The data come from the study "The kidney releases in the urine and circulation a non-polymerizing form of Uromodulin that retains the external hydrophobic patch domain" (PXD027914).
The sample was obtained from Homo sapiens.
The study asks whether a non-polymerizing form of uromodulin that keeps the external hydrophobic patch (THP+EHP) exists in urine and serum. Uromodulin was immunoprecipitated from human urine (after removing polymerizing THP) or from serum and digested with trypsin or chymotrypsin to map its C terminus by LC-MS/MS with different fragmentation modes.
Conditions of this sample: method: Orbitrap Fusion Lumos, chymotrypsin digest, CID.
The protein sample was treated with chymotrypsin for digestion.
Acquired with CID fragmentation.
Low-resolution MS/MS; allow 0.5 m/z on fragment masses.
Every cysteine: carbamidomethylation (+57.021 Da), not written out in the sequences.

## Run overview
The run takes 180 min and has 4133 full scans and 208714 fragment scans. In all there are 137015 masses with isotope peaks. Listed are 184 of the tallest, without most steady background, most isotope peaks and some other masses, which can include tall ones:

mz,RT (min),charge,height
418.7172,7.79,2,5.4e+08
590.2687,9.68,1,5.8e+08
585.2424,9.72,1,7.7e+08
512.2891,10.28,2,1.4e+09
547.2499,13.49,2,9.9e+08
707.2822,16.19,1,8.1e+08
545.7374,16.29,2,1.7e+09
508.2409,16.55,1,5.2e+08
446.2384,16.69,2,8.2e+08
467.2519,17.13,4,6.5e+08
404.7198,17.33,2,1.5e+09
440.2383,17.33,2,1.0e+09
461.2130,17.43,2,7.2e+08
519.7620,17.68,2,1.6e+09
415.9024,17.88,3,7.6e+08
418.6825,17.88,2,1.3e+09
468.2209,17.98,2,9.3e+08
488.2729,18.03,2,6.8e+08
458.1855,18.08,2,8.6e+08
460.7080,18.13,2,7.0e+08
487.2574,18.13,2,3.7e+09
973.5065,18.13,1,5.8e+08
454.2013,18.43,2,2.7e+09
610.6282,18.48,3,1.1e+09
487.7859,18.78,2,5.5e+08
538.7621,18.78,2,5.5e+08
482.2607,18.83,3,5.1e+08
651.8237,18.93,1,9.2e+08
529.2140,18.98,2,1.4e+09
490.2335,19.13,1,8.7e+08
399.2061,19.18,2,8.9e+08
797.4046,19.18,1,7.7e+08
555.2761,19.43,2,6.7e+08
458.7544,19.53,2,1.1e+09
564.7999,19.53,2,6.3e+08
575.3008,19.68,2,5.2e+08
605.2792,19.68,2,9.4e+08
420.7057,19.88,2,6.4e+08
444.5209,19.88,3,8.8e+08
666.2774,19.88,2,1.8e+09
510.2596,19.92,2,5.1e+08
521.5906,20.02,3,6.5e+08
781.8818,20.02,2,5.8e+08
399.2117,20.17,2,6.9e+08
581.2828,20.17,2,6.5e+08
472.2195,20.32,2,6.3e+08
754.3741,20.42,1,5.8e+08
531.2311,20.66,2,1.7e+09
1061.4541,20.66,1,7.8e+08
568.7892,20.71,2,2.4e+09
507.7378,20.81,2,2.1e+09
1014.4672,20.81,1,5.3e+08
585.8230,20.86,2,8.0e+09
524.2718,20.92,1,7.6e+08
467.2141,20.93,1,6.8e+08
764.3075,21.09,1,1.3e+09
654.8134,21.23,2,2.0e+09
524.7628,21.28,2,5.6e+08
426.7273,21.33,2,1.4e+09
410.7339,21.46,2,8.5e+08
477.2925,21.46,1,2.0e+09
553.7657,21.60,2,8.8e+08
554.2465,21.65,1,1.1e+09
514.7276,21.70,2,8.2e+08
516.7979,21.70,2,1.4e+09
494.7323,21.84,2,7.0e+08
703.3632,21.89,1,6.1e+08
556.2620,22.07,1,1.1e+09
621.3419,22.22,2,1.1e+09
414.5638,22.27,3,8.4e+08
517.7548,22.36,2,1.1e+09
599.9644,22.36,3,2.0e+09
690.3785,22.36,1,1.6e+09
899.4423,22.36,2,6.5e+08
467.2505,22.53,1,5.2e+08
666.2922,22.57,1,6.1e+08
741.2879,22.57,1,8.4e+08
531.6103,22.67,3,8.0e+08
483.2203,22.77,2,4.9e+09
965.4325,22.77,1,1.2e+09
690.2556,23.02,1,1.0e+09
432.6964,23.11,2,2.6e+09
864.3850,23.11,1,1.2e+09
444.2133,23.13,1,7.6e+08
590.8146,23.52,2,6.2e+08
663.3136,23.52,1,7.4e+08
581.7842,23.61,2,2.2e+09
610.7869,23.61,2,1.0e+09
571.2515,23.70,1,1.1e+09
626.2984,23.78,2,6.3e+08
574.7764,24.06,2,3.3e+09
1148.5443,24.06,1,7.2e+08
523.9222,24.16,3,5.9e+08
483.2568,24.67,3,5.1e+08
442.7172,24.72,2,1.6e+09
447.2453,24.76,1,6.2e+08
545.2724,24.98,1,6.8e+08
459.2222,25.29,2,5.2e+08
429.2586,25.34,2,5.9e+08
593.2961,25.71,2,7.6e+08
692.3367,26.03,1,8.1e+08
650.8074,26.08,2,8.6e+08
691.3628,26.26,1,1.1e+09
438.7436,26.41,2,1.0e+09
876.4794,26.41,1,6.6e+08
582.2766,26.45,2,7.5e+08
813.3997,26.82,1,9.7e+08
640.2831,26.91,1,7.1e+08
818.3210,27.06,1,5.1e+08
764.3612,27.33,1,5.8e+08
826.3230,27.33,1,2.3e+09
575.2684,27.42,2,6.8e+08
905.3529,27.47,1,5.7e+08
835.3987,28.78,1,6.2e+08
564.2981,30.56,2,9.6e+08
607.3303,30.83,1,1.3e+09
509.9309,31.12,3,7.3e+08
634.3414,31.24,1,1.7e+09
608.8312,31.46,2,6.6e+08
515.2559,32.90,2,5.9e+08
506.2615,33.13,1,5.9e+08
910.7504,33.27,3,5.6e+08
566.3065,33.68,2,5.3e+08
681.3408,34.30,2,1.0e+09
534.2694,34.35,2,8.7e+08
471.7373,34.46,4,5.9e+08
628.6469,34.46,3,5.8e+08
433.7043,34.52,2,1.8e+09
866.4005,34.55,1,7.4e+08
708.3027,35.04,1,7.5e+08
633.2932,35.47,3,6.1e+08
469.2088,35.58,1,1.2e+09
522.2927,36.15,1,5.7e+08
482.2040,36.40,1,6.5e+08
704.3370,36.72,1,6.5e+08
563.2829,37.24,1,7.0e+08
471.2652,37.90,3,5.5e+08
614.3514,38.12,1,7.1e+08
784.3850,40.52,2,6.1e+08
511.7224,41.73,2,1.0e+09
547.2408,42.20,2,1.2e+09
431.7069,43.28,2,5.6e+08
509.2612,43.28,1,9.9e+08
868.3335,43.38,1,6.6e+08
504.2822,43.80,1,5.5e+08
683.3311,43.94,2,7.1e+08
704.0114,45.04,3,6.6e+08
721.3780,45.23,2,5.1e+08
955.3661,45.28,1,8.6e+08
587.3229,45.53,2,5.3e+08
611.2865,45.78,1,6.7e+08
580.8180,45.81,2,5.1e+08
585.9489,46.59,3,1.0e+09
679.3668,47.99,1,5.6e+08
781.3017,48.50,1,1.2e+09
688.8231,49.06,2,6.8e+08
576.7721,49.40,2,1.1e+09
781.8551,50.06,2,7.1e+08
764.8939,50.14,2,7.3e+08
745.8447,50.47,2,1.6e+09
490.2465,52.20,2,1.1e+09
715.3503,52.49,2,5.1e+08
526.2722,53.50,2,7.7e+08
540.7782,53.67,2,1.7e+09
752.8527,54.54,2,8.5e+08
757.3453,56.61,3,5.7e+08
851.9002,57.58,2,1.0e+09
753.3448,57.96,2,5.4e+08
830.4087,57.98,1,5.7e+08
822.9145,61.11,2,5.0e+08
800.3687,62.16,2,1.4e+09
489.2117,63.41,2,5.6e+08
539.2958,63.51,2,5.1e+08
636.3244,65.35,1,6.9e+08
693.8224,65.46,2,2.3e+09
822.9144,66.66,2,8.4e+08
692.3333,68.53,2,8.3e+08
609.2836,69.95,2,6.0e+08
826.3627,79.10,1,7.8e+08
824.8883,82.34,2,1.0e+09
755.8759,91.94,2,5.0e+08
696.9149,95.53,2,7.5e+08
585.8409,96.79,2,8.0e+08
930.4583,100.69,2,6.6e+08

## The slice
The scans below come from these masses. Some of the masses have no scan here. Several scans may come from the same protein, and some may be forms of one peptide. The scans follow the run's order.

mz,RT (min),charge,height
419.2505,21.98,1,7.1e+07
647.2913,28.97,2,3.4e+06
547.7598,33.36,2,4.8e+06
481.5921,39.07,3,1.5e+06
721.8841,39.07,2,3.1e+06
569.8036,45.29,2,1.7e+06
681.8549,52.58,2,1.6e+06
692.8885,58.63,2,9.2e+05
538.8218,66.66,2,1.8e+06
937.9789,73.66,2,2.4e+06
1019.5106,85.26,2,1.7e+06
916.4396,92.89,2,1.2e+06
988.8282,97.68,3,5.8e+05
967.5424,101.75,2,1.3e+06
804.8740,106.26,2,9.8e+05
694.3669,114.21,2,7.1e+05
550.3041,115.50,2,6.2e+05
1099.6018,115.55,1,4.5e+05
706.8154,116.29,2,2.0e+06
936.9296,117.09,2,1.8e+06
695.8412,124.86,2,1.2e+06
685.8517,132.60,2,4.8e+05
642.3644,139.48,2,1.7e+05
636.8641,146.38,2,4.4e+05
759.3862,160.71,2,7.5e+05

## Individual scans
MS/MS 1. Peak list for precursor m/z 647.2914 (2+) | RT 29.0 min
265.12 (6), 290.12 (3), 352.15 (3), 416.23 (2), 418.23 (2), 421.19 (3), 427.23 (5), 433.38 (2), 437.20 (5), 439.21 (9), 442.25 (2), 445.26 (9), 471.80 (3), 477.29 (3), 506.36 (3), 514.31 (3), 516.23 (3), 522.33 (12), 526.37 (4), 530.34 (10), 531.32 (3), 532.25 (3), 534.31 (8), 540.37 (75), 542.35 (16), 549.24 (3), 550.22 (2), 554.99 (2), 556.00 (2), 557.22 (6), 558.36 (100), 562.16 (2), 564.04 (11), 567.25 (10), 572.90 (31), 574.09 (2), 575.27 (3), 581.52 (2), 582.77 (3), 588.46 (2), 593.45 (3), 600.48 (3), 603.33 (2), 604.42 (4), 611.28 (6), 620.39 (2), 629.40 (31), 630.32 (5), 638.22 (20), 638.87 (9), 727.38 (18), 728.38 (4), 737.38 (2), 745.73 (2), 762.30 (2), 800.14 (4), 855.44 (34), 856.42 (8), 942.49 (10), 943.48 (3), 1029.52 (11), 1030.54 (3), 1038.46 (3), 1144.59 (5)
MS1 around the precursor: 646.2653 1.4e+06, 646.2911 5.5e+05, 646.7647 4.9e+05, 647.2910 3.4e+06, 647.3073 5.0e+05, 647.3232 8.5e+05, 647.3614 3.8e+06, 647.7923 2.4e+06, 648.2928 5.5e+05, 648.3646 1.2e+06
Peak annotations:
265.12  y(2)
352.15  y(3)
439.21  y(4)
567.25  y(5)
737.38  y(7)
1038.46  y(10)
442.25  b(4)
557.22  b(5)
727.38  b(7)
855.44  b(8)
942.49  b(9)
1029.52  b(10)
1144.59  b(11)
572.90  b(11)(2+)
421.19  y(4)-H2O
549.24  y(5)-H2O
540.37  b(5)-NH3
638.22  p-H2O(2+)
728.38  b(7)+i
856.42  b(8)+i
943.48  b(9)+i
1030.54  b(10)+i
Interpretation: VRADDGLQSSDM, 99%

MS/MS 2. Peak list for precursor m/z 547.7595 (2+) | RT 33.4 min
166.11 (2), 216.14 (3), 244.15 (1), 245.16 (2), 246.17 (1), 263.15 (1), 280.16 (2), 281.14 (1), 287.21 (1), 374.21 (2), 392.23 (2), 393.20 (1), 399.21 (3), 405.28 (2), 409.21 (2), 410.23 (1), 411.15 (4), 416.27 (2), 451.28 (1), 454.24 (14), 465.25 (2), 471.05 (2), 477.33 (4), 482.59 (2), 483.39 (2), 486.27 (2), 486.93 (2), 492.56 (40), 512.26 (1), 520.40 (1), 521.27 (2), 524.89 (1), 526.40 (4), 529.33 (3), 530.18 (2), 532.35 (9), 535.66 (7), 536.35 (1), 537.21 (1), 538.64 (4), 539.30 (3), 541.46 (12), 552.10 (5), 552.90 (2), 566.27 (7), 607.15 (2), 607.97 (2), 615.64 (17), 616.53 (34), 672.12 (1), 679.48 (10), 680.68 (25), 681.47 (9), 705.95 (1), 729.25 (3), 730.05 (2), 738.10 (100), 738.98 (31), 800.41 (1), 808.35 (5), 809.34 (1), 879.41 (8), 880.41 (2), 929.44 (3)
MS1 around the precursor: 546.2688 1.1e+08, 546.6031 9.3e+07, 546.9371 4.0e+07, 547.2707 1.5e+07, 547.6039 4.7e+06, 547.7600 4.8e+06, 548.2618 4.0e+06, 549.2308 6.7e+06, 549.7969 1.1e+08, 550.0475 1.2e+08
Peak annotations:
566.27  y(4)
679.48  y(5)
808.35  y(6)
879.41  y(7)
216.14  b(2)
529.33  b(5)
929.44  b(8)
465.25  b(8)(2+)
399.21  b(4)-NH3
809.34  y(6)+i
880.41  y(7)+i
Interpretation: TNAEIDREF, 90%

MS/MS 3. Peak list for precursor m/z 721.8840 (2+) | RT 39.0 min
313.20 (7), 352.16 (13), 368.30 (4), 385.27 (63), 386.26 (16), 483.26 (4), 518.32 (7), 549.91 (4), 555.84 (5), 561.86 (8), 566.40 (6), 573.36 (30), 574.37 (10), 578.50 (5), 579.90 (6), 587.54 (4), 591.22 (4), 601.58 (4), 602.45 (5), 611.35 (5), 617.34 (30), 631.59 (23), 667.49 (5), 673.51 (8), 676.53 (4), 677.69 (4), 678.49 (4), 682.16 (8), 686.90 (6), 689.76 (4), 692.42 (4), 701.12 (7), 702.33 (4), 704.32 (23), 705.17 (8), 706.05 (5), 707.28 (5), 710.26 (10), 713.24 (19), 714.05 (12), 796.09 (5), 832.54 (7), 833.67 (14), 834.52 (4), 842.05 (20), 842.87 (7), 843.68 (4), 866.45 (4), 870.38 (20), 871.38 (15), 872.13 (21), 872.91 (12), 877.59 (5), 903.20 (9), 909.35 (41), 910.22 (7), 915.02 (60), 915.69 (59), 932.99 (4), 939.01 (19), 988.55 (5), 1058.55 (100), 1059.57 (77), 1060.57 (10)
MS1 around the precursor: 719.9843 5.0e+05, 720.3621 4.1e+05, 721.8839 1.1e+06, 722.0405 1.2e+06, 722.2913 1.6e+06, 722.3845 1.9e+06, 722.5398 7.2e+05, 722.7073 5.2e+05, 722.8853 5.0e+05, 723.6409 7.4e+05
Peak annotations:
573.36  y(5)
832.54  y(8)
1058.55  y(10)
385.27  b(3)
611.35  b(5)
870.38  b(8)
368.30  b(3)-NH3
386.26  b(3)+i
574.37  y(5)+i
1059.57  y(10)+i
Interpretation: RIDPESGDLIATR, 40%

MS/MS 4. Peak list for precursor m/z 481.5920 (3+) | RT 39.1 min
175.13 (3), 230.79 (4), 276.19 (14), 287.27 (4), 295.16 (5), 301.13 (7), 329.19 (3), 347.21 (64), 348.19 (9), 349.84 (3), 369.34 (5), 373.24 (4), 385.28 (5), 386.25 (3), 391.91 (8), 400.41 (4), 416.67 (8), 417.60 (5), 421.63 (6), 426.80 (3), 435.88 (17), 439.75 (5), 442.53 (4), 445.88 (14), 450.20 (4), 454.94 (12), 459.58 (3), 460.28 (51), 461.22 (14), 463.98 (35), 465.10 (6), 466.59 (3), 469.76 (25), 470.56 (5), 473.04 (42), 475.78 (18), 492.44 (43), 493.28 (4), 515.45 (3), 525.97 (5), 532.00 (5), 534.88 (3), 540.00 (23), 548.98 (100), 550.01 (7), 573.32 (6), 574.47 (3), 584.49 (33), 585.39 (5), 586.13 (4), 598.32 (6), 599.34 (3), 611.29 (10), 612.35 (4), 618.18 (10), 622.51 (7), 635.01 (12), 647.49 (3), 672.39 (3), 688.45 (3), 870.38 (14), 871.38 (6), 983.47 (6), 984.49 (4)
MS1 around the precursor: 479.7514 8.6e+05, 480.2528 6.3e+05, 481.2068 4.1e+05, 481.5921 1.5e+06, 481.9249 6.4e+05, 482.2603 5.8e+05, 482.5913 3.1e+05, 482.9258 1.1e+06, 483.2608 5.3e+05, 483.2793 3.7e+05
Peak annotations:
175.13  y(1)
276.19  y(2)
347.21  y(3)
460.28  y(4)
573.32  y(5)
688.45  y(6)
373.24  y(7)(2+)
385.28  b(3)
611.29  b(5)
349.84  b(6)(2+)
870.38  b(8)
435.88  b(8)(2+)
983.47  b(9)
492.44  b(9)(2+)
548.98  b(10)(2+)
584.49  b(11)(2+)
329.19  y(3)-H2O
540.00  b(10)-H2O(2+)
635.01  b(12)(2+) or y(12)-H2O(2+)
475.78  p-H2O(3+)
461.22  y(4)+i
612.35  b(5)+i
871.38  b(8)+i
984.49  b(9)+i
Interpretation: RIDPESGDLIATR, 99%

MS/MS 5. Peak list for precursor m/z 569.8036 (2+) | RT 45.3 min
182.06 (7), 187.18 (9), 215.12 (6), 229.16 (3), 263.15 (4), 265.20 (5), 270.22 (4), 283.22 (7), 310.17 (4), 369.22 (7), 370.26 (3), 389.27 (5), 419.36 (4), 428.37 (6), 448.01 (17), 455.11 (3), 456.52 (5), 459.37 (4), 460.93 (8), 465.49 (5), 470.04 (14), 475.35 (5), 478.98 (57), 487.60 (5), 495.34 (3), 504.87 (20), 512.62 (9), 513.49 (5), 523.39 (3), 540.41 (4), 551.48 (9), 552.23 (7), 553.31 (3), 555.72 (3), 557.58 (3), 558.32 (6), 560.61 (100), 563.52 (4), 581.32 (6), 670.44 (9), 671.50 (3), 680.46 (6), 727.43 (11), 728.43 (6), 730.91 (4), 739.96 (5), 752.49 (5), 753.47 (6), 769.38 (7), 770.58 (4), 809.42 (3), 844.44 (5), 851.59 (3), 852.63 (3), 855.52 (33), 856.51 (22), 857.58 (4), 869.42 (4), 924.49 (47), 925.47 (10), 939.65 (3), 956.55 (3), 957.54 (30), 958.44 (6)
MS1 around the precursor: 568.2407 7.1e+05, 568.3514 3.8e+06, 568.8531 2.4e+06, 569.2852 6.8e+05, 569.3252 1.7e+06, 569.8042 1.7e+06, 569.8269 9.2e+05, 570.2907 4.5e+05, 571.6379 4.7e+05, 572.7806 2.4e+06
Peak annotations:
182.06  y(1)
581.32  y(5)
680.46  y(6)
809.42  y(7)
924.49  y(8)
215.12  b(2)
558.32  b(5)
844.44  b(8)
957.54  b(9)
187.18  a(2)
560.61  p-H2O(2+)
925.47  y(8)+i
958.44  b(9)+i
Interpretation: TIDEVKGTIY, 98%

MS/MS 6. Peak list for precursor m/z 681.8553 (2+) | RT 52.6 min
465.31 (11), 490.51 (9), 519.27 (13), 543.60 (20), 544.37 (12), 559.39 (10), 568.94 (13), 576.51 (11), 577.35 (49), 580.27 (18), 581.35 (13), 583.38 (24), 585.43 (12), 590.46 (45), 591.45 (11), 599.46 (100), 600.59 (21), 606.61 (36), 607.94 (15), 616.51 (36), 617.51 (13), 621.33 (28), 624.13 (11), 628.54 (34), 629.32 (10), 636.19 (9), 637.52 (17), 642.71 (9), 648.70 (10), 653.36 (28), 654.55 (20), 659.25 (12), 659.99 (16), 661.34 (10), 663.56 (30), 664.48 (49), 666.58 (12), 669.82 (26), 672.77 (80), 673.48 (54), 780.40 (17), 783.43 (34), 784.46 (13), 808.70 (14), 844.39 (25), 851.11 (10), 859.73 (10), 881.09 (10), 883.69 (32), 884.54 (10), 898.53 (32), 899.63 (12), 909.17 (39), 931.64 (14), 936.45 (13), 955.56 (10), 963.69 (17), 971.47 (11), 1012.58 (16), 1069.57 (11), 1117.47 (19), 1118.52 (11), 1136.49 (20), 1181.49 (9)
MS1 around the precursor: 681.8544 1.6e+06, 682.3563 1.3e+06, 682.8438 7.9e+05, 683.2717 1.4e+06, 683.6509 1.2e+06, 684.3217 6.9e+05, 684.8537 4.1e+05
Peak annotations:
465.31  y(5)
580.27  y(6)
780.40  y(8)
936.45  y(9)
1136.49  y(11)
568.94  y(11)(2+)
583.38  b(5)
783.43  b(7)
898.53  b(8)
955.56  b(9)
1012.58  b(10)
1069.57  b(11)
599.46  b(12)(2+)
672.77  p-H2O(2+)
784.46  b(7)+i
899.63  b(8)+i
Interpretation: ILTVRAEDGGGQF, 99%

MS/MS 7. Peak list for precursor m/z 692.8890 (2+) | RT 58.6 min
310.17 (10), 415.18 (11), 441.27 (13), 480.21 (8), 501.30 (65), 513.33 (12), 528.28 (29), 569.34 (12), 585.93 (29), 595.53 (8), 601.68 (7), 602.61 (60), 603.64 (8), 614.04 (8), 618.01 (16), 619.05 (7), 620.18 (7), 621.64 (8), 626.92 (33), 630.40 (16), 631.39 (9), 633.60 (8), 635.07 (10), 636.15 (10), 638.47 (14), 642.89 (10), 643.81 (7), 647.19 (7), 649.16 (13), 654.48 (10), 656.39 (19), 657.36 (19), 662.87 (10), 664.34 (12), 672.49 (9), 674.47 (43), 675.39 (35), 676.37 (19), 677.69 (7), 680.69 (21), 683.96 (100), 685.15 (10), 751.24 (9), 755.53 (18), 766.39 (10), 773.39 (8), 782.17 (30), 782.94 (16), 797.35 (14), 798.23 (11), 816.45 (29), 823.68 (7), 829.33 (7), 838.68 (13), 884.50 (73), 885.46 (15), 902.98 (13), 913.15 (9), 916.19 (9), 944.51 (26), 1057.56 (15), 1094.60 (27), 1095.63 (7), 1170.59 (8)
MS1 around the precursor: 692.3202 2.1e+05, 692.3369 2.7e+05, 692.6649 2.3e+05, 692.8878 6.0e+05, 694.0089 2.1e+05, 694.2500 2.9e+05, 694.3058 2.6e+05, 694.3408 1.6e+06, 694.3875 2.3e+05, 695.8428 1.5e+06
Peak annotations:
501.30  y(5)
630.40  y(6)
816.45  y(8)
944.51  y(9)
1057.56  y(10)
1170.59  y(11)
585.93  y(11)(2+)
441.27  b(4)
569.34  b(5)
755.53  b(7)
884.50  b(8)
1094.60  b(10)
626.92  b(12)(2+)
310.17  b(3)-H2O
683.96  p-H2O(2+)
885.46  b(8)+i
1095.63  b(10)+i
Interpretation: ITILKEGEPIGTN, 99%

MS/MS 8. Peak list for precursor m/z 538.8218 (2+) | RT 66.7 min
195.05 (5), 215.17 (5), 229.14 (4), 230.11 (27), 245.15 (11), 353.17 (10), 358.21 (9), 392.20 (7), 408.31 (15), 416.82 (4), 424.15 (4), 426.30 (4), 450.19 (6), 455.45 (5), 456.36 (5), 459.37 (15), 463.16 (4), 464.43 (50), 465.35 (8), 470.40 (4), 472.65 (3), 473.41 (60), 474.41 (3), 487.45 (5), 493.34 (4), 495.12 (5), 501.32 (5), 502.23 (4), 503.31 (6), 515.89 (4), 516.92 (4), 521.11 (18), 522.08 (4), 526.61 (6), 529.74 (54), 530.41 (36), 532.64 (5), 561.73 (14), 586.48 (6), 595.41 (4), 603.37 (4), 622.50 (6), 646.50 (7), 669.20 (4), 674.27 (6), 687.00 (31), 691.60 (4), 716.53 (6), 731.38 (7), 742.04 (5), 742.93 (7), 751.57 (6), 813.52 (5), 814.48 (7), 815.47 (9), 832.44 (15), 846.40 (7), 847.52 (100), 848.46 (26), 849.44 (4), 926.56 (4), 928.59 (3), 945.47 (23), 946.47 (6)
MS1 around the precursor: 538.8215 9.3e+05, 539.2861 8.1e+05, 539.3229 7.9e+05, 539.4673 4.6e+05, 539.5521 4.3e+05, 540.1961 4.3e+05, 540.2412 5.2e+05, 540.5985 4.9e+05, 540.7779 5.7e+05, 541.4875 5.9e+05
Peak annotations:
245.15  y(2)
459.37  y(4)
847.52  y(7)
230.11  b(2)
731.38  b(6)
832.44  b(7)
945.47  b(8)
473.41  b(8)(2+)
814.48  b(7)-H2O
815.47  b(7)-NH3
928.59  b(8)-NH3
464.43  b(8)-H2O(2+)
529.74  p-H2O(2+)
848.46  y(7)+i
946.47  b(8)+i
Interpretation: TQPKYITIL, 95%

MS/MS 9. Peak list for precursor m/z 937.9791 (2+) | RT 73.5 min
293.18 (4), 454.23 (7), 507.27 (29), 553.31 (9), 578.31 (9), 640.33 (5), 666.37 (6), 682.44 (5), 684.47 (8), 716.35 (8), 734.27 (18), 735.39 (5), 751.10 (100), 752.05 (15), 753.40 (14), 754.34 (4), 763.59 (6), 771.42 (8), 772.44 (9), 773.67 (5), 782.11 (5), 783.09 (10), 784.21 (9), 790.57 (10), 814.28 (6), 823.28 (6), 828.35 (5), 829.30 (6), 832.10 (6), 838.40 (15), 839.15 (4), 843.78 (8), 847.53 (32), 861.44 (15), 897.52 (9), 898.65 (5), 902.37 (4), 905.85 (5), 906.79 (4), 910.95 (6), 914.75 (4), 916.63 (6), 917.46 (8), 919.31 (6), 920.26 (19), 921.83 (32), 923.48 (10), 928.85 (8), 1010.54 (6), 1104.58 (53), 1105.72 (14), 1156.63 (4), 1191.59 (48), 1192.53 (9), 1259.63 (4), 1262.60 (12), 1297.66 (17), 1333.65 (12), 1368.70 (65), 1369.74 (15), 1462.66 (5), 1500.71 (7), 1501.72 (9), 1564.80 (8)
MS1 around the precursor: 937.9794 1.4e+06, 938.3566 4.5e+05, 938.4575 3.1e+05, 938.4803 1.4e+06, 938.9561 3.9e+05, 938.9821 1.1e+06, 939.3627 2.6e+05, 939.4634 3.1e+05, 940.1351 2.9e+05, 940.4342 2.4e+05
Peak annotations:
507.27  y(4)
578.31  y(5)
1104.58  y(10)
1191.59  y(11)
1262.60  y(12)
1333.65  y(13)
1462.66  y(14)
832.10  y(16)(2+)
684.47  b(7)
771.42  b(8)
1297.66  b(13)
1368.70  b(14)
1564.80  b(16)
783.09  b(16)(2+)
847.53  b(17)(2+)
293.18  y(2)-H2O
666.37  b(7)-H2O
753.40  b(8)-H2O
928.85  p-H2O(2+)
754.34  b(8)-H2O+i
1105.72  y(10)+i
1192.53  y(11)+i
1369.74  b(14)+i
Interpretation: VISIEAASPRGSEAPVEY, 99%

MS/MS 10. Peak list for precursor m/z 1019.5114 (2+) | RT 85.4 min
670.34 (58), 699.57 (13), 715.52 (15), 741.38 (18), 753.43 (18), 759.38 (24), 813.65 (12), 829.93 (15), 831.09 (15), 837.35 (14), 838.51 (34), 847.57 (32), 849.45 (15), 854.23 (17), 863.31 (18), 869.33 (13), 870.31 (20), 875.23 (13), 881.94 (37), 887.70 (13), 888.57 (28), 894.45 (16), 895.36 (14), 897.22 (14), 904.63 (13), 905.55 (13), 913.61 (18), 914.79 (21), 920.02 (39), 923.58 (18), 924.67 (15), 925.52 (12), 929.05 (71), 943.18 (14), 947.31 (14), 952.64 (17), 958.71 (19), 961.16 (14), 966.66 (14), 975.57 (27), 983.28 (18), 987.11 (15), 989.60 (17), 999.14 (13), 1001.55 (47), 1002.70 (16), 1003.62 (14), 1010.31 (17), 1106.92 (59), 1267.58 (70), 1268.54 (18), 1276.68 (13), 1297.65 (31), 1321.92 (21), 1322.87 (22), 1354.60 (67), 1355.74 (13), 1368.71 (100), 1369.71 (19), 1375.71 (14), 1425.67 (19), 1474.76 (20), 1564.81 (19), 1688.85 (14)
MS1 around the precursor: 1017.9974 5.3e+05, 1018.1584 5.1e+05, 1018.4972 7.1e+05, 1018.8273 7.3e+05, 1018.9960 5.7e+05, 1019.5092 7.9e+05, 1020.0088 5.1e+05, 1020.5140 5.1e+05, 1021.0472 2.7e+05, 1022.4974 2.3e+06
Against scan 9, this peptide measures about 163.06 Da heavier. Shared peaks include scan 9's b(13), b(14), b(16) and b(17)(2+). Shifted by that mass: scan 9's y(4) to 670.34 (y(5) here), y(5) to 741.38 (y(6) here), y(10) to 1267.58 (y(11) here), y(11) to 1354.60 (y(12) here), y(12) to 1425.67 (y(13) here).
Peak annotations:
670.34  y(5)
741.38  y(6)
870.31  y(7)
1267.58  y(11)
1354.60  y(12)
1425.67  y(13)
813.65  y(15)(2+)
913.61  y(17)(2+)
1297.65  b(13)
1368.71  b(14)
1564.81  b(16)
847.57  b(17)(2+)
929.05  b(18)(2+)
753.43  b(8)-H2O
1268.54  y(11)+i
1355.74  y(12)+i
1369.71  b(14)+i
Interpretation: VISIEAASPRGSEAPVEYY, 99%

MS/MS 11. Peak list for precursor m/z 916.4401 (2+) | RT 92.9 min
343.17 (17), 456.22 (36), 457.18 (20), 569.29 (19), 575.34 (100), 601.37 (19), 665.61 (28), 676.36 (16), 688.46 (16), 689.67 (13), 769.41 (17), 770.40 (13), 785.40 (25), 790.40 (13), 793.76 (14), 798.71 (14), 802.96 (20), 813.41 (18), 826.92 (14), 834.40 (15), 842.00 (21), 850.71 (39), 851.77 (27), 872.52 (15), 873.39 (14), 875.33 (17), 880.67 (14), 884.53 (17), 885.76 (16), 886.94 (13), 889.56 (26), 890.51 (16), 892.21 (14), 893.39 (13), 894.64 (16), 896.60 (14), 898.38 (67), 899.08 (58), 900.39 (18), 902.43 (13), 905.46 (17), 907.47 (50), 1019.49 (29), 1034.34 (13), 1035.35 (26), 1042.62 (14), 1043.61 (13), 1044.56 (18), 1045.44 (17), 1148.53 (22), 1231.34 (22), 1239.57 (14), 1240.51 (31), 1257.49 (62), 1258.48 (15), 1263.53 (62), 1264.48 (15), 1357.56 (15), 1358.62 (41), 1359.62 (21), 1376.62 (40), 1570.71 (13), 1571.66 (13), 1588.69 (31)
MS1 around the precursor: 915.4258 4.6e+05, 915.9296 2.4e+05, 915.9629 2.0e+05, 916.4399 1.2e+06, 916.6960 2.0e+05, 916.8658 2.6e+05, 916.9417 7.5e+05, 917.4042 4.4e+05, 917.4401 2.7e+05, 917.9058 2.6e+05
Peak annotations:
575.34  y(5)
676.36  y(6)
790.40  y(7)
905.46  y(8)
1019.49  y(9)
1148.53  y(10)
1263.53  y(11)
1376.62  y(12)
802.96  y(14)(2+)
343.17  b(3)
456.22  b(4)
569.29  b(5)
813.41  b(7)
1257.49  b(11)
1588.69  b(14)
1239.57  b(11)-H2O
1240.51  b(11)-NH3
1570.71  b(14)-H2O
785.40  a(7)
907.47  p-H2O(2+)
1258.48  b(11)+i
1264.48  y(11)+i
Interpretation: NIDILDENDNTPSFPK, 99%

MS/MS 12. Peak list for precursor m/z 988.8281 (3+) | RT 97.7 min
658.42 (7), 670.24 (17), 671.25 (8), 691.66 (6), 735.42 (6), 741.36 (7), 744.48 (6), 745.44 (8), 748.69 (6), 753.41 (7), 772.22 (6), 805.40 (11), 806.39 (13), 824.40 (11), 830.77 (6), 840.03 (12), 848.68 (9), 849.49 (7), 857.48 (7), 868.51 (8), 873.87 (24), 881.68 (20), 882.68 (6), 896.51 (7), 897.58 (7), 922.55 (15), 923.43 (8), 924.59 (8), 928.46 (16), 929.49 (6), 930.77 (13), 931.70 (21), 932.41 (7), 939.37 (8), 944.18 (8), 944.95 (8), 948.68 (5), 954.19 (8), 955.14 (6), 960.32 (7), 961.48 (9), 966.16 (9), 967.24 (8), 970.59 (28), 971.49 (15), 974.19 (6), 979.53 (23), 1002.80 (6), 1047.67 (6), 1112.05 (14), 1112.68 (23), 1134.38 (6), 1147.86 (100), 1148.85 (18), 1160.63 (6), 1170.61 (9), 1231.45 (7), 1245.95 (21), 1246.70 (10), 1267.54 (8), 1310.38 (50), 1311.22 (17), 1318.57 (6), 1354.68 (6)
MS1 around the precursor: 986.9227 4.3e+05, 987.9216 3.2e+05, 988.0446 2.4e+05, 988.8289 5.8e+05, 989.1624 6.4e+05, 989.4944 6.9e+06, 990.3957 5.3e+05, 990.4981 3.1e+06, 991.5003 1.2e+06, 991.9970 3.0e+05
Peak annotations:
670.24  y(5)
741.36  y(6)
1170.61  y(10)
1267.54  y(11)
1354.68  y(12)
805.40  b(16)(2+)
897.58  b(18)(2+)
1047.67  b(21)(2+)
1112.05  b(22)(2+)
1147.86  b(23)(2+)
1245.95  b(25)(2+)
1310.38  b(26)(2+)
928.46  b(27)(3+)
939.37  y(8)-H2O
840.03  b(17)-H2O(2+)
671.25  y(5)+i
Interpretation: KEGEPIGTNVISIEAASPRGSEAPVEYY selected as M+1, 90%

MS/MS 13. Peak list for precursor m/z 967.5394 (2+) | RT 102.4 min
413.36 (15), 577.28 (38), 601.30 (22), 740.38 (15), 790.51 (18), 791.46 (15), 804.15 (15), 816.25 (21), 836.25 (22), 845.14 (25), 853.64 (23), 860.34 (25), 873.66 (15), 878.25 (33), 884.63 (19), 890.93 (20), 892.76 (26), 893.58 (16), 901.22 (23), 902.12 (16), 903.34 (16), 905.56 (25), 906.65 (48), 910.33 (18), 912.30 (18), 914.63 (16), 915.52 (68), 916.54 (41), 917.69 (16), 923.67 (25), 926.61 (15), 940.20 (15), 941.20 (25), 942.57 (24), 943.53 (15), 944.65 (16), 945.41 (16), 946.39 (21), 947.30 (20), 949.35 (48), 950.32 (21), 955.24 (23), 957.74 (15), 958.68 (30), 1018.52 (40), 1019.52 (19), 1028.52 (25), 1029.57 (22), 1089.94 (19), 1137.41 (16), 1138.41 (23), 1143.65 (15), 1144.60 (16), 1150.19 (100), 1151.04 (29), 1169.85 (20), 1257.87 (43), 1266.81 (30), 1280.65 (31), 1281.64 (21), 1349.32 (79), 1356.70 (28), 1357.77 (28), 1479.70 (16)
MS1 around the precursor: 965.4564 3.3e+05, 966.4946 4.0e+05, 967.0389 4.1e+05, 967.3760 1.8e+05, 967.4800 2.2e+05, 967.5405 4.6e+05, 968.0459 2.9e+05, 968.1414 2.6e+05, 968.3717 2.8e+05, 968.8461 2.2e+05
Peak annotations:
577.28  y(5)
915.52  y(8)
1028.52  y(9)
1143.65  y(10)
1280.65  y(11)
804.15  y(14)(2+)
853.64  y(15)(2+)
790.51  b(7)
905.56  b(8)
1018.52  b(9)
1356.70  b(12)
884.63  b(16)(2+)
916.54  y(8)+i
1019.52  b(9)+i
1281.64  y(11)+i
1357.77  b(12)+i
Interpretation: NLVVQVHDLPQIPASRF selected as M+1, 99%

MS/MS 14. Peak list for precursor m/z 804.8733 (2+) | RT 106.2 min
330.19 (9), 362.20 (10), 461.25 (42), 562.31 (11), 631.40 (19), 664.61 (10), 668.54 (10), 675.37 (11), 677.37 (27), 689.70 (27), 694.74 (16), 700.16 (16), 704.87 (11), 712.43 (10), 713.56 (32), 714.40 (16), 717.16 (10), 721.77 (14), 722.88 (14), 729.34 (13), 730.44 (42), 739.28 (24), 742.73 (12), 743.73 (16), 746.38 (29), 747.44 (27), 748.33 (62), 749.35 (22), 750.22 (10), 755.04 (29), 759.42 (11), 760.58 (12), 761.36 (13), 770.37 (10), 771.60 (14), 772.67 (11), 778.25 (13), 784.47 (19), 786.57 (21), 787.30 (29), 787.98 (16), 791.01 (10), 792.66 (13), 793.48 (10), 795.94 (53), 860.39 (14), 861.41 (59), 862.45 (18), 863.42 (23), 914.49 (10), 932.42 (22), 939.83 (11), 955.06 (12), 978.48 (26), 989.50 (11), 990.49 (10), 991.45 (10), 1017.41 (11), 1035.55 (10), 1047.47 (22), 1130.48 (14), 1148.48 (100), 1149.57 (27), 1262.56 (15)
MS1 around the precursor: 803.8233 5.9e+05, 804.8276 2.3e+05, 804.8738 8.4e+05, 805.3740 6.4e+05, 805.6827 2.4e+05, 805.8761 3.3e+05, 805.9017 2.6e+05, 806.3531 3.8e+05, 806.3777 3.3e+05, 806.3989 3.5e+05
Peak annotations:
631.40  y(6)
746.38  y(7)
861.41  y(8)
932.42  y(9)
1047.47  y(10)
1148.48  y(11)
362.20  b(3)
562.31  b(5)
677.37  b(6)
748.33  b(7)
863.42  b(8)
978.48  b(9)
1035.55  b(10)
1262.56  b(12)
330.19  y(3)-NH3
729.34  y(7)-NH3
730.44  b(7)-H2O
1017.41  b(10)-H2O
461.25  y(4) or b(4)
1130.48  b(11)-H2O or y(11)-H2O
795.94  p-H2O(2+)
749.35  b(7)+i
862.45  y(8)+i
1149.57  y(11)+i
Interpretation: VFN[Deamidated]VTDADDGINSQL, 70%

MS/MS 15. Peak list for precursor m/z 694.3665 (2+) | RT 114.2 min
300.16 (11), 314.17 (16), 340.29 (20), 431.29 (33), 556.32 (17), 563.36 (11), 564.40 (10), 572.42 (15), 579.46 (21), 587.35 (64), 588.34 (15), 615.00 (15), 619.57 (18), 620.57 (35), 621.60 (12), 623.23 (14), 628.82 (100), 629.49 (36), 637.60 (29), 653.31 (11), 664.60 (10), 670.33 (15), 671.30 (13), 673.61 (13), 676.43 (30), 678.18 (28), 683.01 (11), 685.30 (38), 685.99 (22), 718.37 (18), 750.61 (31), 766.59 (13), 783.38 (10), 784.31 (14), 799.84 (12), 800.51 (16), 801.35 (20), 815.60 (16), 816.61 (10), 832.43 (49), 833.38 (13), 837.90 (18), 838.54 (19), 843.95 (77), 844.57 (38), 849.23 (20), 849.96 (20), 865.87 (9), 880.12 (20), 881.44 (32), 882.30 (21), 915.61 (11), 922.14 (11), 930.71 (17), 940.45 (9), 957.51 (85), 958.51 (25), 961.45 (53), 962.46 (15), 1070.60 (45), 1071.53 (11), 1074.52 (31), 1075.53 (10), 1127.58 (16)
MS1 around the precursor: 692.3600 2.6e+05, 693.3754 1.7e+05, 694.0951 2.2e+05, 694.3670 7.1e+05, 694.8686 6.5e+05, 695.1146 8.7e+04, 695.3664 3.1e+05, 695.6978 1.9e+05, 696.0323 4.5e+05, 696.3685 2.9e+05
Peak annotations:
431.29  y(4)
587.35  y(5)
718.37  y(6)
832.43  y(7)
961.45  y(8)
1074.52  y(9)
314.17  b(3)
556.32  b(5)
670.33  b(6)
801.35  b(7)
957.51  b(8)
1070.60  b(9)
1127.58  b(10)
628.82  b(11)(2+)
300.16  y(3)-H2O
653.31  b(6)-NH3
783.38  b(7)-H2O
784.31  b(7)-NH3
940.45  b(8)-NH3
685.30  p-H2O(2+)
588.34  y(5)+i
833.38  y(7)+i
958.51  b(8)+i
962.46  y(8)+i
1071.53  b(9)+i
1075.53  y(9)+i
Interpretation: VDVLENMRIGEL, 99%

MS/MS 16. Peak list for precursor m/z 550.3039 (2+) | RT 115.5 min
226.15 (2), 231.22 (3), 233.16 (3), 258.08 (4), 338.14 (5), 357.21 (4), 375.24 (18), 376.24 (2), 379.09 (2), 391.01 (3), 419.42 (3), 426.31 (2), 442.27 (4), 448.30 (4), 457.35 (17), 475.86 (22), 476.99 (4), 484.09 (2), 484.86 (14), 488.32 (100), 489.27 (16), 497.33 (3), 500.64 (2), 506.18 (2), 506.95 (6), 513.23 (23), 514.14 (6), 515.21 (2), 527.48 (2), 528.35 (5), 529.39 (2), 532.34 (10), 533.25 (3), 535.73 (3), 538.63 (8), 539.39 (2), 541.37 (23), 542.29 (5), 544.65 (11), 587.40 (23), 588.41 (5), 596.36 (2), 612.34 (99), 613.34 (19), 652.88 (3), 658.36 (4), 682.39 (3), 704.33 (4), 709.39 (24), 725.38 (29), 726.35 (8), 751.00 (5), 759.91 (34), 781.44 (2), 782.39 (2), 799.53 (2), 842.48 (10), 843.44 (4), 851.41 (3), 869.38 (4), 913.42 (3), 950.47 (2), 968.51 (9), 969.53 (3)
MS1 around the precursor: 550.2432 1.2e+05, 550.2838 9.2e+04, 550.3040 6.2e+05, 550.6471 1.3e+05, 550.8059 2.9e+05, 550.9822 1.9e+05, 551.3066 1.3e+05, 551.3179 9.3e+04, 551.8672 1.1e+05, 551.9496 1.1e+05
Peak annotations:
231.22  y(2)
375.24  y(4)
488.32  y(5)
587.40  y(6)
658.36  y(7)
842.48  y(9)
258.08  b(3)
442.27  b(5)
513.23  b(6)
612.34  b(7)
725.38  b(8)
782.39  b(9)
869.38  b(10)
968.51  b(11)
357.21  y(4)-H2O
851.41  b(10)-H2O
950.47  b(11)-H2O
541.37  p-H2O(2+)
376.24  y(4)+i
489.27  y(5)+i
514.14  b(6)+i
588.41  y(6)+i
613.34  b(7)+i
726.35  b(8)+i
843.44  y(9)+i
969.53  b(11)+i
Interpretation: AADPSAVIGSVL, 99%

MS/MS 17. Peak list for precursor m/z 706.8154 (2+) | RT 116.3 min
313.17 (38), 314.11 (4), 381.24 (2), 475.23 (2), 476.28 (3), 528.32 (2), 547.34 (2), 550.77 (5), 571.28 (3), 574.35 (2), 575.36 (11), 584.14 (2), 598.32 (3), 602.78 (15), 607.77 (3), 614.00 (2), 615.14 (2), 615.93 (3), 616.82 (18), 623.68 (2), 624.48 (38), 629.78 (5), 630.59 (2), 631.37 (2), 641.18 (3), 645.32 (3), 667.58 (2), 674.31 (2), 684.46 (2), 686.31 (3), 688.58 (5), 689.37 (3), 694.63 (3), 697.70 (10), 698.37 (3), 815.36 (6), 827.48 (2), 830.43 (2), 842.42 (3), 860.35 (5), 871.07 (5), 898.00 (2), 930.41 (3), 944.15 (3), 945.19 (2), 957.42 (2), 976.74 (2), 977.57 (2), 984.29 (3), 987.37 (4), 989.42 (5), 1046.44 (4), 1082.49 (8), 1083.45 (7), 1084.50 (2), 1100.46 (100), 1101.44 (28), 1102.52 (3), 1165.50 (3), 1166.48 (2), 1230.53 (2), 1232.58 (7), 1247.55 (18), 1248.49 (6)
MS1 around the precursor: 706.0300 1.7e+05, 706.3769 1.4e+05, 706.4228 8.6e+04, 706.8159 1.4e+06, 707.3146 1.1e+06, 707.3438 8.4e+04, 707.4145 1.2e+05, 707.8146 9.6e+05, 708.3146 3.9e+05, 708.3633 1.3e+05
Peak annotations:
313.17  y(2)
598.32  y(5)
842.42  y(7)
957.42  y(8)
571.28  b(5)
686.31  b(6)
815.36  b(7)
930.41  b(8)
987.37  b(9)
1100.46  b(10)
1247.55  b(11)
1082.49  b(10)-H2O
1230.53  b(11)-NH3
697.70  p-H2O(2+)
1101.44  b(10)+i
1248.49  b(11)+i
Interpretation: IVNEDDEDGIFF, 99%

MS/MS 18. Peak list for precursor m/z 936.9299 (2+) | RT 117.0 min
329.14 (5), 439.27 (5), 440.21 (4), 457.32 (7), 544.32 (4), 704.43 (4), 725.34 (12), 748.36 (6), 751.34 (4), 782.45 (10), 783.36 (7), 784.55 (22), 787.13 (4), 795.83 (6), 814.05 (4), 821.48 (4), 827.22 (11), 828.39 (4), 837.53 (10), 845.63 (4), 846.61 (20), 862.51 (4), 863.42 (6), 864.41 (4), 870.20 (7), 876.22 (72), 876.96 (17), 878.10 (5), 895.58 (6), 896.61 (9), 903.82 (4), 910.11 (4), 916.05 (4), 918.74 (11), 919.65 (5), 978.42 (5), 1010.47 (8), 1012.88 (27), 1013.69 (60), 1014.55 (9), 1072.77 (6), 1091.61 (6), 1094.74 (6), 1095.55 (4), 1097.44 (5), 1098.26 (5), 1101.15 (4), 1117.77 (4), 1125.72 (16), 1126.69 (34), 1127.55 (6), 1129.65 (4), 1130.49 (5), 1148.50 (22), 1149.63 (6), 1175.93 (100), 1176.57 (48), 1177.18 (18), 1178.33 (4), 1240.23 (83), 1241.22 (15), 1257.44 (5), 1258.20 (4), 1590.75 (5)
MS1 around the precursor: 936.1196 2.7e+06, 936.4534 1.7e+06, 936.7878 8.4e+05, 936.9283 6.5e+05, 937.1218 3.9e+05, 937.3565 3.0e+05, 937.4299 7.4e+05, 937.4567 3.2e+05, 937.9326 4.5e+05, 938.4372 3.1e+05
Peak annotations:
725.34  y(6)
895.58  y(8)
1010.47  y(9)
1125.72  y(10)
748.36  b(7)
863.42  b(8)
978.42  b(9)
1148.50  b(11)
1590.75  b(15)
821.48  y(7)-NH3
544.32  b(5)-H2O
1130.49  b(11)-H2O
864.41  b(8)+i
1149.63  b(11)+i
Interpretation: VFN[Deamidated]VTDADDGINSQLTY, 85%

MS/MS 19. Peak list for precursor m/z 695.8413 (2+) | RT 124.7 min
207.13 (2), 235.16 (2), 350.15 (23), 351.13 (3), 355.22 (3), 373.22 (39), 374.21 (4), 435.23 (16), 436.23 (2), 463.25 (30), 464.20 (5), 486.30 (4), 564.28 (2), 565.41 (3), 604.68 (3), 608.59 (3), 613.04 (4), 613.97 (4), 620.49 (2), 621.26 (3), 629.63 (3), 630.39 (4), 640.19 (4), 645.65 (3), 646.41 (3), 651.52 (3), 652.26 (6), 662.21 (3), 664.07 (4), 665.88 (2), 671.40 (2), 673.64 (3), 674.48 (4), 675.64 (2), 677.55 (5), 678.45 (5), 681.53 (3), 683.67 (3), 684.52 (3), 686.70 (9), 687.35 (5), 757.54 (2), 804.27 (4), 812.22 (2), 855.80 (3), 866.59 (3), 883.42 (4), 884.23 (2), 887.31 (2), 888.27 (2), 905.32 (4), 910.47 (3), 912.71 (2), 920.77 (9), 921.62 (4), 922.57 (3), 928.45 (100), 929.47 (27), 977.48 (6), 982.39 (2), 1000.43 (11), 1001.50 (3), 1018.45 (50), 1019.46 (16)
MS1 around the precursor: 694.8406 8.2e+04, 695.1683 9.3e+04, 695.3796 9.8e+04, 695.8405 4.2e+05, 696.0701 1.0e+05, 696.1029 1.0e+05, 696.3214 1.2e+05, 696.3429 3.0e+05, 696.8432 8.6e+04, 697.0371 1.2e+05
Peak annotations:
373.22  y(4)
486.30  y(5)
928.45  y(9)
235.16  b(2)
350.15  b(3)
463.25  b(4)
804.27  b(7)
905.32  b(8)
1018.45  b(9)
355.22  y(4)-H2O
910.47  y(9)-H2O
671.40  b(6)-H2O
887.31  b(8)-H2O
1000.43  b(9)-H2O
207.13  a(2)
435.23  a(4)
686.70  p-H2O(2+)
351.13  b(3)+i
374.21  y(4)+i
464.20  b(4)+i
929.47  y(9)+i
1001.50  b(9)-H2O+i
1019.46  b(9)+i
Interpretation: SFDIPEDTIPGSL, 99%

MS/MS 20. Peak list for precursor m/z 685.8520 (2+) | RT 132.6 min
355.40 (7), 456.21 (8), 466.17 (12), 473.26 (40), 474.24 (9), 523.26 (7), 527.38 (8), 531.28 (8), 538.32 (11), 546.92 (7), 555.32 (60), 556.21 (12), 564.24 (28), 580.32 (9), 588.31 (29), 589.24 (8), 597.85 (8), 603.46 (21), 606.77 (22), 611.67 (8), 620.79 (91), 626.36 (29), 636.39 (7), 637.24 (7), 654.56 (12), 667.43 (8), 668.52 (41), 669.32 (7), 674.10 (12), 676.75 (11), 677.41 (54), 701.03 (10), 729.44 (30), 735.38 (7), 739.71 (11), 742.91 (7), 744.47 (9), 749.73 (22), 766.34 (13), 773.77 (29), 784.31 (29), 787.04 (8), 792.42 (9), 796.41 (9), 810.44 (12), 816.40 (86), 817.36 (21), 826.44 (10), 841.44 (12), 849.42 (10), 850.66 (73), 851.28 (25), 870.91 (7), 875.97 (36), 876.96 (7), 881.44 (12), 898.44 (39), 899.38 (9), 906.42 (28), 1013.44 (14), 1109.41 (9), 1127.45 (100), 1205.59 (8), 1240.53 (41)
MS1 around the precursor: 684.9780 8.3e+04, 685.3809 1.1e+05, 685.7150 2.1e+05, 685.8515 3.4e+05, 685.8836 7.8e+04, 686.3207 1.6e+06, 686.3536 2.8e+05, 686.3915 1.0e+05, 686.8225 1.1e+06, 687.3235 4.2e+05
Peak annotations:
473.26  y(4)
816.40  y(7)
456.21  b(4)
555.32  b(5)
669.32  b(6)
784.31  b(7)
898.44  b(8)
1205.59  b(11)
1013.44  y(9)-NH3
538.32  b(5)-NH3
766.34  b(7)-H2O
881.44  b(8)-NH3
527.38  a(5)
676.75  p-H2O(2+)
474.24  y(4)+i
556.21  b(5)+i
817.36  y(7)+i
899.38  b(8)+i
Interpretation: NILDVNDNPPIF, 99%

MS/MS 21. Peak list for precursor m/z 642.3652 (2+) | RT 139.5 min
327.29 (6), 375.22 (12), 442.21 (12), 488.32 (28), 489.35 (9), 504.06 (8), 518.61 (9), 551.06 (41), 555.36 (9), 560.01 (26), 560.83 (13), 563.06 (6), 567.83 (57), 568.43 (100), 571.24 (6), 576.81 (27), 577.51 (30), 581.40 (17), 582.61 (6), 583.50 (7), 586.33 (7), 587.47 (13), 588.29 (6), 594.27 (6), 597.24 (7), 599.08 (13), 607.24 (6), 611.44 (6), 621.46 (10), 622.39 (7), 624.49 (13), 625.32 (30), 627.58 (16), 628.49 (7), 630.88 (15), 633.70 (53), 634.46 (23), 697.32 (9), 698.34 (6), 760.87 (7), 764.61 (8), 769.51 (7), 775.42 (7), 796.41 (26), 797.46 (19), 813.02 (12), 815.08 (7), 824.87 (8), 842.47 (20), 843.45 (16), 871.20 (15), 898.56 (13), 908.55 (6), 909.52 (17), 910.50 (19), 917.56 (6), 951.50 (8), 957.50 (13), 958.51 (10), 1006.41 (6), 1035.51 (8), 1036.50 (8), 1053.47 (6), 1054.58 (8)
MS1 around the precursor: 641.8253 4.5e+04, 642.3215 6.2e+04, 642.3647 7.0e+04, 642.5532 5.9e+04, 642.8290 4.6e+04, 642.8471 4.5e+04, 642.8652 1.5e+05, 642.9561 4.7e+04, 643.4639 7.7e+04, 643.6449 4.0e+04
Relative to scan 16, this peptide measures about 184.12 Da heavier. Recurring here: that scan's y(4), y(5), y(6) and y(9). Shifted by that mass: that scan's b(3) to 442.21 (b(5) here), b(6) to 697.32 (b(8) here), b(7) to 796.41 (b(9) here), b(8) to 909.52 (b(10) here), b(10) to 1053.47 (b(12) here).
Peak annotations:
375.22  y(4)
488.32  y(5)
587.47  y(6)
842.47  y(9)
957.50  y(10)
327.29  b(4)
442.21  b(5)
697.32  b(8)
796.41  b(9)
909.52  b(10)
1053.47  b(12)
1035.51  b(12)-H2O
633.70  p-H2O(2+)
489.35  y(5)+i
588.29  y(6)+i
958.51  y(10)+i
Interpretation: ALAADPSAVIGSVL, 90%

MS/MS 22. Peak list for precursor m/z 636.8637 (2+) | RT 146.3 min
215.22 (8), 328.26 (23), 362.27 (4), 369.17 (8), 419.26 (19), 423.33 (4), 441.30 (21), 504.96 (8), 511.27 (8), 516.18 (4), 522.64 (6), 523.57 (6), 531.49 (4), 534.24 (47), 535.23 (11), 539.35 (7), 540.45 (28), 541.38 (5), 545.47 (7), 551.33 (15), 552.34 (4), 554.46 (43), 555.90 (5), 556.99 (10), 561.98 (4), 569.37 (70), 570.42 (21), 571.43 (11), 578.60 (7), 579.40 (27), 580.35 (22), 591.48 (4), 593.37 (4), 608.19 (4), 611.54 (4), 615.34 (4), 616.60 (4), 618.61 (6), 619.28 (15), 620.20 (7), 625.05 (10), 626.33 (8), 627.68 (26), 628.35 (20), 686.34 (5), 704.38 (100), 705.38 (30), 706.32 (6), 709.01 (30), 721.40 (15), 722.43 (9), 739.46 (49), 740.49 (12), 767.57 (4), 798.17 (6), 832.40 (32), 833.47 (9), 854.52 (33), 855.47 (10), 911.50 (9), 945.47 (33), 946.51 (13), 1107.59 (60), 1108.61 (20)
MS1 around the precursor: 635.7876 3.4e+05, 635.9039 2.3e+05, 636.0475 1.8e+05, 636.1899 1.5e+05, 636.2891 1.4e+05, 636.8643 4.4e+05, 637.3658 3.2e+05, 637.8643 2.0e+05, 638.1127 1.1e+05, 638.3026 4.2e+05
Peak annotations:
362.27  y(3)
419.26  y(4)
534.24  y(5)
704.38  y(7)
832.40  y(8)
945.47  y(9)
215.22  b(2)
328.26  b(3)
441.30  b(4)
569.37  b(5)
626.33  b(6)
739.46  b(7)
854.52  b(8)
911.50  b(9)
1107.59  b(11)
516.18  y(5)-H2O
686.34  y(7)-H2O
423.33  b(4)-H2O
551.33  b(5)-H2O
721.40  b(7)-H2O
627.68  p-H2O(2+)
535.23  y(5)+i
570.42  b(5)+i
705.38  y(7)+i
740.49  b(7)+i
833.47  y(8)+i
855.47  b(8)+i
946.51  y(9)+i
1108.61  b(11)+i
Interpretation: TIILQGLDGPVF, 99%

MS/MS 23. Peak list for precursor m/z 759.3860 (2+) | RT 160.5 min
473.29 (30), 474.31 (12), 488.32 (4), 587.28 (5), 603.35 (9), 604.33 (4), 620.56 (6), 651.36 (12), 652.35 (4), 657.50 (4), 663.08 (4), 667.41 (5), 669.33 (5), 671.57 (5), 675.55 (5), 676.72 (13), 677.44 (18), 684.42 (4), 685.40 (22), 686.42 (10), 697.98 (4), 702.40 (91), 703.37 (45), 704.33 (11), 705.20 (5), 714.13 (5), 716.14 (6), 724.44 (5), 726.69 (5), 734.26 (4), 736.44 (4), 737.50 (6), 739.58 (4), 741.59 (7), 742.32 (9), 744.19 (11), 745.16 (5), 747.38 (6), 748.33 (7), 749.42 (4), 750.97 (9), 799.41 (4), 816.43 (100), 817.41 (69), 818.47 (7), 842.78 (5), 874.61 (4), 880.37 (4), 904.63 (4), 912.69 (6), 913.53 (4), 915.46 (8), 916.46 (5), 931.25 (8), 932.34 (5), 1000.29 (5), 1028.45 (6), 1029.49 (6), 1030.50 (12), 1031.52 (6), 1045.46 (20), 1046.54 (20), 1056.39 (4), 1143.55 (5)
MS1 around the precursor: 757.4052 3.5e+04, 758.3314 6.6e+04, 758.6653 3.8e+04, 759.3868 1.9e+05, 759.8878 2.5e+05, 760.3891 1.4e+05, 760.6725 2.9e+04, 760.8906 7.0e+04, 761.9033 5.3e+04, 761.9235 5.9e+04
Relative to scan 20, the neutral mass is about 147.07 Da heavier. Recurring here: that scan's y(4) and y(7). Moved by the same mass: scan 20's b(4) to 603.35 (b(5) here), b(8) to 1045.46 (b(9) here).
Peak annotations:
473.29  y(4)
587.28  y(5)
702.40  y(6)
816.43  y(7)
915.46  y(8)
1030.50  y(9)
1143.55  y(10)
488.32  b(4)
603.35  b(5)
1045.46  b(9)
685.40  b(6)-NH3
1028.45  b(9)-NH3
474.31  y(4)+i
604.33  b(5)+i
686.42  b(6)-NH3+i
703.37  y(6)+i
916.46  y(8)+i
1031.52  y(9)+i
Interpretation: FNILDVNDNPPIF, 99%

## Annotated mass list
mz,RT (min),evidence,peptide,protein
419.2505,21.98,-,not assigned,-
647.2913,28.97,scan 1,VRADDGLQSSDM,FAT4
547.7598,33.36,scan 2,TNAEIDREF,FAT4
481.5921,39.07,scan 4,RIDPESGDLIATR,FAT4
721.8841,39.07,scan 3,RIDPESGDLIATR (only a guess),"FAT4, if the peptide is right"
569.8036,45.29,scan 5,TIDEVKGTIY,FAT4
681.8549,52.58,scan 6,ILTVRAEDGGGQF,FAT4
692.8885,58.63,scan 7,ITILKEGEPIGTN,FAT4
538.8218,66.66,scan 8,TQPKYITIL,FAT4
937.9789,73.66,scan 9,VISIEAASPRGSEAPVEY,FAT4
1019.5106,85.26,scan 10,VISIEAASPRGSEAPVEYY,FAT4
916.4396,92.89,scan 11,NIDILDENDNTPSFPK,FAT4
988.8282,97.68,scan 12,KEGEPIGTNVISIEAASPRGSEAPVEYY selected as M+1,FAT4
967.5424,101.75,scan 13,NLVVQVHDLPQIPASRF selected as M+1,FAT4
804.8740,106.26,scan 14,VFN[Deamidated]VTDADDGINSQL (uncertain),"FAT4, if the peptide is right"
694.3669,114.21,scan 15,VDVLENMRIGEL,FAT4
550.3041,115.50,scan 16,AADPSAVIGSVL,FAT4
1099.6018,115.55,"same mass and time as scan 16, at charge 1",AADPSAVIGSVL,FAT4
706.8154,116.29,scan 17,IVNEDDEDGIFF,FAT4
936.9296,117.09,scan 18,VFN[Deamidated]VTDADDGINSQLTY,FAT4
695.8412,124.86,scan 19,SFDIPEDTIPGSL,FAT4
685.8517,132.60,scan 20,NILDVNDNPPIF,FAT4
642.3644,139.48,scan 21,ALAADPSAVIGSVL,FAT4
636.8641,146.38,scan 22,TIILQGLDGPVF,FAT4
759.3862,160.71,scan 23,FNILDVNDNPPIF,FAT4

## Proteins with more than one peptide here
- Scans 1, 2, 4, 5, 6, 7, 8, 9, 10, 11, 12, 13, 15, 16, 17, 18, 19, 20, 21, 22 and 23: 21 peptides of Protocadherin Fat 4 (FAT4, Q6V0I7). These scans cover residues 1302-1317, 1322-1333, 1470-1488, 1534-1547, 1618-1666, 1788-1800, 1814-1825, 1847-1859, 1879-1890, 1913-1925, 1932-1944, 1965-1981 and 2015-2031 of its 4981 residues. Scans 3 and 14 may belong here too.